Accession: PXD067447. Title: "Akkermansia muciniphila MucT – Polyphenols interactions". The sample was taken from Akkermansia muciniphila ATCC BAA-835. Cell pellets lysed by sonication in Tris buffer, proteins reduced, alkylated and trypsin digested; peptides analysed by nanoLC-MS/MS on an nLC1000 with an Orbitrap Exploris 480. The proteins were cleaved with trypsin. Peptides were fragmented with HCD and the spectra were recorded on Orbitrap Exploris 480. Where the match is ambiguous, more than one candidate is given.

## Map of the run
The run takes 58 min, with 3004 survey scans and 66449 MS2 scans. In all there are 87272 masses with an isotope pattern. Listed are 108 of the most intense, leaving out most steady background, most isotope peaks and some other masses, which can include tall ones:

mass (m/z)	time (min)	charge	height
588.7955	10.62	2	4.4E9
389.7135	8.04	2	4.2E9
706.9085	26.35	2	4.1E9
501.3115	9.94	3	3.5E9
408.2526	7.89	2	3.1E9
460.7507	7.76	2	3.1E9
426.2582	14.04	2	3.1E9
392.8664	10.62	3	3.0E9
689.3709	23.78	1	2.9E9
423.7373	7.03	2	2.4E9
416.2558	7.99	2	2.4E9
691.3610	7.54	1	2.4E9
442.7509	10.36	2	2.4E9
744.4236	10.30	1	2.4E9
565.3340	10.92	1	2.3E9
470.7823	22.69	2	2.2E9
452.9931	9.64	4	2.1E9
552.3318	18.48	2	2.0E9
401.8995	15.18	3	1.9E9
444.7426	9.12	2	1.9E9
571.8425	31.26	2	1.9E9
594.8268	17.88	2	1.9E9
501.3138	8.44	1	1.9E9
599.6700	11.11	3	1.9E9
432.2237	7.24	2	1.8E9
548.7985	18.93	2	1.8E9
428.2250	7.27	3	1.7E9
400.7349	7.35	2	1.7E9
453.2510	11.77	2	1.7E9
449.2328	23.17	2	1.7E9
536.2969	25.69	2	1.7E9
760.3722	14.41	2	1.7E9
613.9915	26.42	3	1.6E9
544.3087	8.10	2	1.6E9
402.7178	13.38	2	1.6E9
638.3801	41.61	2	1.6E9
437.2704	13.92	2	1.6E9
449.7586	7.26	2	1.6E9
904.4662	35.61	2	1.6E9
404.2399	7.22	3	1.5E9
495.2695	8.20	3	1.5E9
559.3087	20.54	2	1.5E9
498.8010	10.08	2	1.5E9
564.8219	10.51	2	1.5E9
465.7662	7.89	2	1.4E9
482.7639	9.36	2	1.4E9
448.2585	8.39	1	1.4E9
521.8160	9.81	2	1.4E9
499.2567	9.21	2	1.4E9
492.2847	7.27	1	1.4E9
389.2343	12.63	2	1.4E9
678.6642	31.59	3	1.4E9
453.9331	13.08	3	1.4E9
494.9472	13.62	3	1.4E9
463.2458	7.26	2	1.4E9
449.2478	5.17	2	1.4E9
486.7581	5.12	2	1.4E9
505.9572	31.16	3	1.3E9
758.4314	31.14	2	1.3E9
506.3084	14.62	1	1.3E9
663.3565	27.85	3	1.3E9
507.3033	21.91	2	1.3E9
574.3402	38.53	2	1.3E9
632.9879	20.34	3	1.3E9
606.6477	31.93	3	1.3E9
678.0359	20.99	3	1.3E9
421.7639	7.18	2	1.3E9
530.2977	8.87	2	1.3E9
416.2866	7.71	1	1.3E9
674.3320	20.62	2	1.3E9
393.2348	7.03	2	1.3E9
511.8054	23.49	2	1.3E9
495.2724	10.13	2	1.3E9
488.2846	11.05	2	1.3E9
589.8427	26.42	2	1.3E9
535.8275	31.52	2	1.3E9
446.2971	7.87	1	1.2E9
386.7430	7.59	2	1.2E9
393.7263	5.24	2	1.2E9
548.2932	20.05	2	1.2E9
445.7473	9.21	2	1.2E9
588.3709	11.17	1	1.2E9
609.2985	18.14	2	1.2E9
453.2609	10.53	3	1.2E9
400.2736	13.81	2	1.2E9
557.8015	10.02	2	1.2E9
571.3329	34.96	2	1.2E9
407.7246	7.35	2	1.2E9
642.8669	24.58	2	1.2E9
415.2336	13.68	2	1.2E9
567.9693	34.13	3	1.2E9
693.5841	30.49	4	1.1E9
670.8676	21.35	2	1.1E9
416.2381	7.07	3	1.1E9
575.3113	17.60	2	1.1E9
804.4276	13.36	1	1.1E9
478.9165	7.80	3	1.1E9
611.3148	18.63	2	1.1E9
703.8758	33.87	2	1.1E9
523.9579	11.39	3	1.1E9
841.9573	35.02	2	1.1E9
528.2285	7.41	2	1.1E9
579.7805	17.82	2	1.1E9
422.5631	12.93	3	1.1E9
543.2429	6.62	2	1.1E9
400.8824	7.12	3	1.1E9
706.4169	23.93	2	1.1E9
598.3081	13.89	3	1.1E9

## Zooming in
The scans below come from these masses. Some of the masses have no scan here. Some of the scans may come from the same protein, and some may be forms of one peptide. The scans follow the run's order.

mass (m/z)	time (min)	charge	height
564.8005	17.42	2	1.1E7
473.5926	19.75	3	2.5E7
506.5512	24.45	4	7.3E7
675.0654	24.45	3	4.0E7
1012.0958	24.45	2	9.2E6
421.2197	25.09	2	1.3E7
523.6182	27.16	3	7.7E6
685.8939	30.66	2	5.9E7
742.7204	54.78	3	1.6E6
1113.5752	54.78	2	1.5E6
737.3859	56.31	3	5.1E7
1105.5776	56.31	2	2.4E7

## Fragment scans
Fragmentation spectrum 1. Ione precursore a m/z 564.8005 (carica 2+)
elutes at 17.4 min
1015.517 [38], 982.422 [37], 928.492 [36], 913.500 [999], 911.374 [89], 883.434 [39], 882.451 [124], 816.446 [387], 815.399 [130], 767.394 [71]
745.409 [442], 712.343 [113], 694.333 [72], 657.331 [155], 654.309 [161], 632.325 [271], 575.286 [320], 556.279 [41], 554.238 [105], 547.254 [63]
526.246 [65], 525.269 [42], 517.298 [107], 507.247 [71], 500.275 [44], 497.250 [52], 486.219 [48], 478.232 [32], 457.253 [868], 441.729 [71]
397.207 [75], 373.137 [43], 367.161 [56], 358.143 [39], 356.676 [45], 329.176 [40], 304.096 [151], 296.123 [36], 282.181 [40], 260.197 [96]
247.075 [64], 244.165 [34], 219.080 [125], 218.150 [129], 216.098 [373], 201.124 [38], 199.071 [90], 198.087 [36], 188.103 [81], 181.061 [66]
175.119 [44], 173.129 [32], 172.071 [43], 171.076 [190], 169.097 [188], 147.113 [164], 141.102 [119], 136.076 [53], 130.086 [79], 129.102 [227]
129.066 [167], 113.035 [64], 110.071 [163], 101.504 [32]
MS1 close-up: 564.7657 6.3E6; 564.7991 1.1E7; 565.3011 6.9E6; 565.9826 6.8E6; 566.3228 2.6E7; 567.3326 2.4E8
Candidates, best first:
- TNPAIDQELK, firm
From: Thiol:disulfide interchange protein-like protein (Amuc_0343, B2UMX6)
Peaks accounted for: 129.10 -> y1-H2O | 130.09 -> y1-NH3 | 141.10 -> int(PA-CO) | 147.11 -> y1 | 169.10 -> int(PA) | 188.10 -> a2 | 198.09 -> b2-H2O | 199.07 -> b2-NH3 | 216.10 -> b2 | 260.20 -> y2 | 282.18 -> int(PAI) | 296.12 -> b3-NH3 | 367.16 -> b4-NH3 | 373.14 -> int(DQE) | 397.21 -> int(PAID) | 457.25 -> y8^2 | 486.22 -> int(IDQE) | 500.28 -> y4-NH3 | 517.30 -> y4 | 525.27 -> int(PAIDQ) | 632.33 -> y5 | 654.31 -> int(PAIDQE) | 745.41 -> y6 | 816.45 -> y7 | 913.50 -> y8
Likely interfering peptide: DMGLHPMEAK, 2+, precursor 564.76. Ions: 218.15 -> y2 | 247.08 -> b2 | 304.10 -> b3 | 478.23 -> y4 | 554.24 -> b5 | 575.29 -> y5 | 712.34 -> y6 | 882.45 -> y8 | 911.37 -> b8

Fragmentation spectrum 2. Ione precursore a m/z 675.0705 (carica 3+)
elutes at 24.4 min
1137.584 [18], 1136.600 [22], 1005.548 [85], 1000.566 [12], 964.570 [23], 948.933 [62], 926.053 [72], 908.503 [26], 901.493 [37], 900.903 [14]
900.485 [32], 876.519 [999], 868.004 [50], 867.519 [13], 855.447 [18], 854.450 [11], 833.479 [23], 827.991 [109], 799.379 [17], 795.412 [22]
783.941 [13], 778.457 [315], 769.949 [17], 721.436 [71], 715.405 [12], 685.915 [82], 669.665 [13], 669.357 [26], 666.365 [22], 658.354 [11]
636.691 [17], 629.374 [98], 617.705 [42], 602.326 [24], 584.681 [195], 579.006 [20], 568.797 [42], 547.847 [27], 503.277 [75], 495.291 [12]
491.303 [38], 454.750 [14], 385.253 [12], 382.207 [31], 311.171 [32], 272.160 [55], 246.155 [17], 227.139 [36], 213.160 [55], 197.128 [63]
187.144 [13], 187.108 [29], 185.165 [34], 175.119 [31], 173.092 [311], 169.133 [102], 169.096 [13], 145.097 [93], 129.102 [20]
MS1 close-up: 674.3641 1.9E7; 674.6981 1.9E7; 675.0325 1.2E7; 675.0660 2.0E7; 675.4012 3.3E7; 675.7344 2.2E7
Candidates, best first:
- TAVPVNALYLPGRKPAVTR, good
From: Thiol:disulfide interchange protein-like protein (Amuc_0343, B2UMX6)
Peaks accounted for: 145.10 -> a2 | 169.10 -> int(PA) | 169.13 -> int(VP-CO) | 173.09 -> b2 | 175.12 -> y1 | 197.13 -> int(VP) | 272.16 -> b3 | 311.17 -> int(PVN) | 382.21 -> int(PVNA) | 491.30 -> y9^2 | 495.29 -> int(PVNAL) | 547.85 -> y10^2 | 584.68 -> y16^3 | 617.71 -> y17^3 | 629.37 -> y11^2 | 658.35 -> int(PVNALY) | 685.92 -> y12^2 | 721.44 -> y13^2 | 769.95 -> y14-NH3^2 | 778.46 -> y14^2 | 827.99 -> y15^2 | 867.52 -> y8-NH3 | 868.00 -> y16-NH3^2 | 876.52 -> y16^2 | 926.05 -> y17^2 | 964.57 -> y9-NH3
Likely interfering peptide: VIMPLEGSHPLR, 2+, precursor 674.87. Ions: 213.16 -> b2 | 385.25 -> y3 | 666.37 -> y6 | 795.41 -> y7 | 1005.55 -> y9

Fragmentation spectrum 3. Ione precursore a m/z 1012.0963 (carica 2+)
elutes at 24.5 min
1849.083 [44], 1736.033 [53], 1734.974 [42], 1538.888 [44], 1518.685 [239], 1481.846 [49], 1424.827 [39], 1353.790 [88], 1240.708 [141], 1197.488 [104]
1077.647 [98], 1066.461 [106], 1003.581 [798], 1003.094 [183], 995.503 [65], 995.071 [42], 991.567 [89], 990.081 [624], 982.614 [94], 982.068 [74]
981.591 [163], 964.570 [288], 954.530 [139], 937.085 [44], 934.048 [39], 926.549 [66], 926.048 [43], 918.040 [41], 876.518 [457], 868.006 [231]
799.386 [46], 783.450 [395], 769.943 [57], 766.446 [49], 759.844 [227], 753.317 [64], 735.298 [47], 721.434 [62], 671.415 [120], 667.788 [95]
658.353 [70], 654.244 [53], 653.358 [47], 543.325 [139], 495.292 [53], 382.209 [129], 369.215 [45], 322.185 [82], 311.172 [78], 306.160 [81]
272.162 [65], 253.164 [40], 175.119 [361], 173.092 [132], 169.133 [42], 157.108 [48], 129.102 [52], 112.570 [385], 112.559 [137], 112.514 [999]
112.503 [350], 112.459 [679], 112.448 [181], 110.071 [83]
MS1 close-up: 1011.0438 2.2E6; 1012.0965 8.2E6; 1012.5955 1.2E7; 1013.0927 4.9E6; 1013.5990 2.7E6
Same neutral mass as scan 2, in a different charge state and at about the same time. Recurring here: that scan's b2, b3, y1, y13^2, y16^2 and y17^2.
Candidates, best first:
- TAVPVNALYLPGRKPAVTR, firm
From: Thiol:disulfide interchange protein-like protein (Amuc_0343, B2UMX6)
Peaks accounted for: 157.11 -> y1-H2O | 173.09 -> b2 | 175.12 -> y1 | 272.16 -> b3 | 311.17 -> int(PVN) | 369.22 -> b4 | 382.21 -> int(PVNA) | 495.29 -> int(PVNAL) | 543.33 -> y5 | 653.36 -> b7 | 658.35 -> int(PVNALY) | 671.42 -> y6 | 721.43 -> y13^2 | 766.45 -> b8 | 769.94 -> y14-NH3^2 | 868.01 -> y16-NH3^2 | 876.52 -> y16^2 | 926.05 -> y17^2 | 926.55 -> y17^2 isotope | 964.57 -> y9-NH3 | 981.59 -> y9 | 1003.09 -> prec-H2O^2 | 1003.58 -> prec-NH3^2 | 1077.65 -> y10-NH3 | 1240.71 -> y11-NH3 | 1353.79 -> y12-NH3 | 1424.83 -> y13-NH3 | 1538.89 -> y14-NH3 | 1734.97 -> y16-NH3 | 1849.08 -> b18

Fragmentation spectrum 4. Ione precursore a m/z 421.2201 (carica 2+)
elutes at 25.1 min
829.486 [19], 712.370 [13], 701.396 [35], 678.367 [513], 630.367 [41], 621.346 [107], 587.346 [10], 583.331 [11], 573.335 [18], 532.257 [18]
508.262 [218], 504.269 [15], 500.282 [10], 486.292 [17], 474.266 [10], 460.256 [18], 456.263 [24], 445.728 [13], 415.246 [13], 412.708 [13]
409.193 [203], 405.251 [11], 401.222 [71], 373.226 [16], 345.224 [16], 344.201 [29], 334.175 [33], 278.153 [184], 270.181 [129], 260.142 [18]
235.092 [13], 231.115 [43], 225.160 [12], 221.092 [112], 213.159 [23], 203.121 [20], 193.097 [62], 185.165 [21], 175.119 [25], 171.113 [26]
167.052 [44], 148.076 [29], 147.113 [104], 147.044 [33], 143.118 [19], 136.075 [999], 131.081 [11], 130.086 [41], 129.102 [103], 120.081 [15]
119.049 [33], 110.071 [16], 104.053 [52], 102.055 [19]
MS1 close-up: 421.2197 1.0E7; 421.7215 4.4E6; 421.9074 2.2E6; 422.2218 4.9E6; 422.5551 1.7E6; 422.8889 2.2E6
Candidates, best first:
- YGIVMMK, firm
From: Thiol:disulfide interchange protein-like protein (Amuc_0343, B2UMX6)
Peaks accounted for: 104.05 -> immonium M | 129.10 -> y1-H2O | 130.09 -> y1-NH3 | 136.08 -> immonium Y | 143.12 -> int(GI-CO) | 147.11 -> y1 | 171.11 -> int(GI) | 185.17 -> int(IV-CO) | 193.10 -> a2 | 203.12 -> int(VM-CO) | 213.16 -> int(IV) | 221.09 -> b2 | 231.12 -> int(VM) | 260.14 -> y2-H2O | 270.18 -> int(GIV) | 278.15 -> y2 | 334.18 -> b3 | 344.20 -> int(IVM) | 401.22 -> int(GIVM) | 409.19 -> y3 | 412.71 -> prec-NH3^2 | 508.26 -> y4 | 621.35 -> y5 | 678.37 -> y6
Likely interfering peptide: TGYLKNLEGLR, 3+, precursor 421.91. Ions: 175.12 -> y1 | 345.22 -> y3 | 474.27 -> y4 | 701.40 -> y6 | 829.49 -> y7

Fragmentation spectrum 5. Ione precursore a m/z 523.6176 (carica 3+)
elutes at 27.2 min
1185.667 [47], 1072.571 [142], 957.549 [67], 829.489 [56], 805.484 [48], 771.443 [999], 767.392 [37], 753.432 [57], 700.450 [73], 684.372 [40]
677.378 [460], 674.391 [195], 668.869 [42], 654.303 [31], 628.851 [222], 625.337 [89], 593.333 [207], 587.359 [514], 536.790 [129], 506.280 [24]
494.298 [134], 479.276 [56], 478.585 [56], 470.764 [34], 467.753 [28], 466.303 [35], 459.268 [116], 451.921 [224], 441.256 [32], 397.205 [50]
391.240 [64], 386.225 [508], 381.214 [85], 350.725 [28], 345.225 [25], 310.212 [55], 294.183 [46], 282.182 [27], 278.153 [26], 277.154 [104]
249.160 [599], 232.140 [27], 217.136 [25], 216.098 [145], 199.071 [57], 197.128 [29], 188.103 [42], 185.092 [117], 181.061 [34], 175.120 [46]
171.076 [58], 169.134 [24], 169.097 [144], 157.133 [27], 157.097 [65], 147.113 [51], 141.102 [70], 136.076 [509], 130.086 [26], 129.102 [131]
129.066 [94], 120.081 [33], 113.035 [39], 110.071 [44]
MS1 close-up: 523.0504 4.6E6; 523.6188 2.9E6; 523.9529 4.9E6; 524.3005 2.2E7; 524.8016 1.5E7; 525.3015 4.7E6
Relative to scan 1, the neutral mass is about 440.24 Da heavier. Recurring here: that scan's b2. Shifted by that mass: scan 1's y1 to 587.36 (y5 here), y2 to 700.45 (y6 here), y4 to 957.55 (y8 here), y5 to 1072.57 (y9 here), y6 to 1185.67 (y10 here).
Candidates, best first:
- TNPAIDQELKNLGR, firm
From: Thiol:disulfide interchange protein-like protein (Amuc_0343, B2UMX6)
Peaks accounted for: 175.12 -> y1 | 188.10 -> a2 | 199.07 -> b2-NH3 | 216.10 -> b2 | 232.14 -> y2 | 282.18 -> int(PAI) | 294.18 -> y5^2 | 345.23 -> y3 | 350.73 -> y6^2 | 397.21 -> int(PAID) | 441.26 -> y4-H2O | 451.92 -> y12^3 | 459.27 -> y4 | 470.76 -> y8-NH3^2 | 479.28 -> y8^2 | 536.79 -> y9^2 | 587.36 -> y5 | 593.33 -> y10^2 | 628.85 -> y11^2 | 668.87 -> y12-NH3^2 | 677.38 -> y12^2 | 700.45 -> y6 | 829.49 -> y7 | 957.55 -> y8 | 1072.57 -> y9 | 1185.67 -> y10

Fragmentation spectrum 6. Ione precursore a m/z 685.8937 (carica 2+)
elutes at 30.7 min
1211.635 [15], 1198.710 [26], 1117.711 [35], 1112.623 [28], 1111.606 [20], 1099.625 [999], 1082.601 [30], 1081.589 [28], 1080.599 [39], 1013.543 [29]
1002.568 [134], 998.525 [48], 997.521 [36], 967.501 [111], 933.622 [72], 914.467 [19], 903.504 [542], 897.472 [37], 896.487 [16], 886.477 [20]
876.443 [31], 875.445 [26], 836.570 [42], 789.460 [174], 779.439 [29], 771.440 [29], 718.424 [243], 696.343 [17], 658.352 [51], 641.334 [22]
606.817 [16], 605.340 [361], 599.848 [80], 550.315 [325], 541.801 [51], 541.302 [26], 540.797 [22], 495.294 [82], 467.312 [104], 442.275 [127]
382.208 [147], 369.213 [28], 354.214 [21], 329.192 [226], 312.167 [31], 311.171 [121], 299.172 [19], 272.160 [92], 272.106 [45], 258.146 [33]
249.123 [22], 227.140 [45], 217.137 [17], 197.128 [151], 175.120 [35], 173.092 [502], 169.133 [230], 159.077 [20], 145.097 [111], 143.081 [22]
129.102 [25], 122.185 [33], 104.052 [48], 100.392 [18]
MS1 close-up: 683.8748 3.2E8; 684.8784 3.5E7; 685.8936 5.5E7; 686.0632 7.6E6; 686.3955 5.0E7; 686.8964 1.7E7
Relative to scan 3, the neutral mass is about 652.41 Da lighter. The peaks in common include scan 3's b2, b3, b4 and y1. Moved by the same mass, divided by the ion's charge: that scan's y9 to 329.19 (y3 here), y16^2 to 550.32 (y10^2 here), y17^2 to 599.85 (y11^2 here).
Candidates, best first:
- TAVPVNALYLPGR, firm
From: Thiol:disulfide interchange protein-like protein (Amuc_0343, B2UMX6)
Peaks accounted for: 145.10 -> a2 | 169.13 -> int(VP-CO) | 173.09 -> b2 | 175.12 -> y1 | 197.13 -> int(VP) | 272.16 -> b3 | 299.17 -> int(NAL) | 311.17 -> int(PVN) | 312.17 -> y3-NH3 | 329.19 -> y3 | 369.21 -> b4 | 382.21 -> int(PVNA) | 442.28 -> y4 | 495.29 -> int(PVNAL) | 541.80 -> y10-NH3^2 | 550.32 -> y10^2 | 599.85 -> y11^2 | 605.34 -> y5 | 658.35 -> int(PVNALY) | 718.42 -> y6 | 789.46 -> y7 | 886.48 -> y8-NH3 | 903.50 -> y8 | 1002.57 -> y9 | 1082.60 -> y10-NH3 | 1099.63 -> y10

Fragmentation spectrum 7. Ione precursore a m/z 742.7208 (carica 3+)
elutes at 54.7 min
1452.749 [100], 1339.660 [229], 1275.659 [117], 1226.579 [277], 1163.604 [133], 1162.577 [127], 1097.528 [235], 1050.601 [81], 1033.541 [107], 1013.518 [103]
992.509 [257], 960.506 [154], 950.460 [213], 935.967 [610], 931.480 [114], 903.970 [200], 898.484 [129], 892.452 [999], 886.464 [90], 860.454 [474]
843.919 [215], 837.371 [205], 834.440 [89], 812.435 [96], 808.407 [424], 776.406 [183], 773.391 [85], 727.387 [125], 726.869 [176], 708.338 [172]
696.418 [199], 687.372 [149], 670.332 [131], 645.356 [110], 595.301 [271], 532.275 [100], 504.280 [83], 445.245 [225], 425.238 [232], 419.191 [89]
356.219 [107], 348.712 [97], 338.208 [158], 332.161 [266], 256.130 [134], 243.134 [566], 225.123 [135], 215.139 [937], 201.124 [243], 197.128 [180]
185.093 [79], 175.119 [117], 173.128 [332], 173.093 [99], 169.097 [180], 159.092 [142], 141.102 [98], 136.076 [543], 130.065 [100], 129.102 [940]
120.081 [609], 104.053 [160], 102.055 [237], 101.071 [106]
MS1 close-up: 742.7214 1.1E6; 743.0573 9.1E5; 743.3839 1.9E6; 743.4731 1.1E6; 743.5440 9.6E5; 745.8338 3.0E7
Candidates, best first:
- ELLSPAYLLEFLEKEM[Oxidation]ER, firm
From: Thiol:disulfide interchange protein-like protein (Amuc_0343, B2UMX6)
Peaks accounted for: 102.06 -> a1 | 104.05 -> immonium M | 120.08 -> immonium F | 136.08 -> immonium Y | 141.10 -> int(PA-CO) | 169.10 -> int(PA) | 173.13 -> int(LS-CO) | 175.12 -> y1 | 185.09 -> int(SP) | 201.12 -> int(LS) | 215.14 -> a2 | 225.12 -> b2-H2O | 243.13 -> b2 | 256.13 -> int(SPA) | 332.16 -> int(PAY) | 338.21 -> b3-H2O | 356.22 -> b3 | 419.19 -> y6^2 | 425.24 -> b4-H2O | 445.25 -> int(PAYL) | 670.33 -> y10^2 | 687.37 -> int(PAYLLE) | 708.34 -> y5 | 726.87 -> y11^2 | 776.41 -> y12-CH4SO^2 | 808.41 -> y12^2 | 837.37 -> y6 | 843.92 -> y13^2 | 860.45 -> y14-CH4SO^2 | 886.46 -> y7-CH4SO | 892.45 -> y14^2 | 903.97 -> y15-CH4SO^2 | 935.97 -> y15^2 | 950.46 -> y7 | 960.51 -> y16-CH4SO^2 | 992.51 -> y16^2 | 1097.53 -> y8 | 1162.58 -> y9-CH4SO | 1226.58 -> y9 | 1275.66 -> y10-CH4SO | 1339.66 -> y10 | 1452.75 -> y11

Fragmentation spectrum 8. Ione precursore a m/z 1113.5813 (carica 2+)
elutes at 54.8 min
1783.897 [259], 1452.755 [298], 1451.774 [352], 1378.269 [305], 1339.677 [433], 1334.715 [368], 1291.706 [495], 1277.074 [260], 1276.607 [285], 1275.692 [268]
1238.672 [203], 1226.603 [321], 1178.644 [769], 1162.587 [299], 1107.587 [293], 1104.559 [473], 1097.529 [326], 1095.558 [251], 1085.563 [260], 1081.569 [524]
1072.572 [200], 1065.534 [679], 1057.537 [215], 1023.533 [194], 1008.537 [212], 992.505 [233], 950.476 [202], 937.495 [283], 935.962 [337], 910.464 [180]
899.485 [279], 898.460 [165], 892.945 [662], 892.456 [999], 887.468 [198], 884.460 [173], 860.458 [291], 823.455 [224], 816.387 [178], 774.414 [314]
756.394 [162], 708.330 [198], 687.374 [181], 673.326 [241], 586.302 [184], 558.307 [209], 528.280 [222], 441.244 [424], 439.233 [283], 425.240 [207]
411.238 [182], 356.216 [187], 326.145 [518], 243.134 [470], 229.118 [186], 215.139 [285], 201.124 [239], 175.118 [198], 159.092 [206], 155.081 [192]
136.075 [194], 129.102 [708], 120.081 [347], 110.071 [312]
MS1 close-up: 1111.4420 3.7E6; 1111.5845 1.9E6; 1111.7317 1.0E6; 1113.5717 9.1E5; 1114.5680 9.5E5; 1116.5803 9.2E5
Same neutral mass as scan 7, in a different charge state and at about the same time. The peaks in common include that scan's y5, y7, y8, y10, y11, y14^2, y15^2 and y16^2.
Candidates, best first:
- ELLSPAYLLEFLEKEM[Oxidation]ER, good
From: Thiol:disulfide interchange protein-like protein (Amuc_0343, B2UMX6)
Peaks accounted for: 120.08 -> immonium F | 136.08 -> immonium Y | 175.12 -> y1 | 215.14 -> a2 | 243.13 -> b2 | 356.22 -> b3 | 425.24 -> b4-H2O | 687.37 -> int(PAYLLE) | 708.33 -> y5 | 756.39 -> b7-H2O | 774.41 -> b7 | 860.46 -> y14-CH4SO^2 | 892.46 -> y14^2 | 935.96 -> y15^2 | 950.48 -> y7 | 992.51 -> y16^2 | 1081.57 -> prec-CH4SO^2 | 1097.53 -> y8 | 1104.56 -> prec-H2O^2 | 1339.68 -> y10 | 1452.76 -> y11 | 1783.90 -> y14

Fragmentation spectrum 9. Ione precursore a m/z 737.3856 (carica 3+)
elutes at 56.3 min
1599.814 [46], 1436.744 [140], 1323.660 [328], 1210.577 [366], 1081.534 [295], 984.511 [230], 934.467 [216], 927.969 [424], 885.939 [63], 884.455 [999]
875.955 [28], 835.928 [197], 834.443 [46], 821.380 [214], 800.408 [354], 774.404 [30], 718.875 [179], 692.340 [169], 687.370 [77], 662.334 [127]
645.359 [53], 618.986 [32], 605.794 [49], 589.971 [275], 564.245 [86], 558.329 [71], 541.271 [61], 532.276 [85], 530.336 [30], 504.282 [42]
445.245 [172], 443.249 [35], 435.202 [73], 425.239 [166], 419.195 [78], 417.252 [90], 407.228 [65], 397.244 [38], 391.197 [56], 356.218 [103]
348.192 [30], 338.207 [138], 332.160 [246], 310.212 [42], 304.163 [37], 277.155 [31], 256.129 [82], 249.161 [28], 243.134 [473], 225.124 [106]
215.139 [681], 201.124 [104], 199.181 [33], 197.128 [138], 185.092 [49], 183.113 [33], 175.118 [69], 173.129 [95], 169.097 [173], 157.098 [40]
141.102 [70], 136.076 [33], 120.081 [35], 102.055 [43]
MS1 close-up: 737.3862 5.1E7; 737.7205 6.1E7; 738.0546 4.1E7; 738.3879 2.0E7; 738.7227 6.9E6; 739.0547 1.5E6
Relative to scan 7, this peptide measures about 16.01 Da lighter. Recurring here: that scan's b2, b3 and y1. Moved by the same mass: that scan's y5 to 692.34, y6 to 821.38, y7 to 934.47, y8 to 1081.53, y9 to 1210.58.
Candidates, best first:
- ELLSPAYLLEFLEKEMER, firm
From: Thiol:disulfide interchange protein-like protein (Amuc_0343, B2UMX6)
Peaks accounted for: 102.06 -> a1 | 120.08 -> immonium F | 136.08 -> immonium Y | 141.10 -> int(PA-CO) | 157.10 -> int(SP-CO) | 169.10 -> int(PA) | 173.13 -> int(LS-CO) | 175.12 -> y1 | 183.11 -> int(LS-H2O) | 185.09 -> int(SP) | 201.12 -> int(LS) | 215.14 -> a2 | 225.12 -> b2-H2O | 243.13 -> b2 | 249.16 -> int(YL-CO) | 256.13 -> int(SPA) | 277.16 -> int(YL) | 304.16 -> y2 | 332.16 -> int(PAY) | 338.21 -> b3-H2O | 348.19 -> int(AYL) | 356.22 -> b3 | 419.20 -> int(SPAY) | 425.24 -> b4-H2O | 435.20 -> y3 | 443.25 -> b4 | 445.25 -> int(PAYL) | 541.27 -> y8^2 | 558.33 -> int(PAYLL) | 564.25 -> y4 | 605.79 -> y9^2 | 618.99 -> y15^3 | 662.33 -> y10^2 | 687.37 -> int(PAYLLE) | 692.34 -> y5 | 718.88 -> y11^2 | 774.40 -> b7 | 800.41 -> y12^2 | 821.38 -> y6 | 835.93 -> y13^2 | 884.46 -> y14^2 | 927.97 -> y15^2 | 934.47 -> y7 | 984.51 -> y16^2 | 1081.53 -> y8 | 1210.58 -> y9 | 1323.66 -> y10 | 1436.74 -> y11 | 1599.81 -> y12

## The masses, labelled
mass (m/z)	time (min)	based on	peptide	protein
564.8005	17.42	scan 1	TNPAIDQELK	Thiol:disulfide interchange protein-like protein (B2UMX6)
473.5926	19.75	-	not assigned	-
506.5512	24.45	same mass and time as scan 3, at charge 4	TAVPVNALYLPGRKPAVTR	Thiol:disulfide interchange protein-like protein (B2UMX6)
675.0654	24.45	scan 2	TAVPVNALYLPGRKPAVTR	Thiol:disulfide interchange protein-like protein (B2UMX6)
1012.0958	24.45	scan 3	TAVPVNALYLPGRKPAVTR	Thiol:disulfide interchange protein-like protein (B2UMX6)
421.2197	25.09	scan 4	YGIVMMK	Thiol:disulfide interchange protein-like protein (B2UMX6)
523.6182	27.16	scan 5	TNPAIDQELKNLGR	Thiol:disulfide interchange protein-like protein (B2UMX6)
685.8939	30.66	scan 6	TAVPVNALYLPGR	Thiol:disulfide interchange protein-like protein (B2UMX6)
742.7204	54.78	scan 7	ELLSPAYLLEFLEKEM[Oxidation]ER	Thiol:disulfide interchange protein-like protein (B2UMX6)
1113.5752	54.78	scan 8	ELLSPAYLLEFLEKEM[Oxidation]ER	Thiol:disulfide interchange protein-like protein (B2UMX6)
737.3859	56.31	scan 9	ELLSPAYLLEFLEKEMER	Thiol:disulfide interchange protein-like protein (B2UMX6)
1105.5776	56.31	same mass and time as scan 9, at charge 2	ELLSPAYLLEFLEKEMER	Thiol:disulfide interchange protein-like protein (B2UMX6)

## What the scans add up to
- Scans 1, 2, 3, 4, 5, 6, 7, 8 and 9: 6 peptides of Thiol:disulfide interchange protein-like protein (Amuc_0343, B2UMX6). These scans cover residues 714-720 and 726-776 of its 776 residues.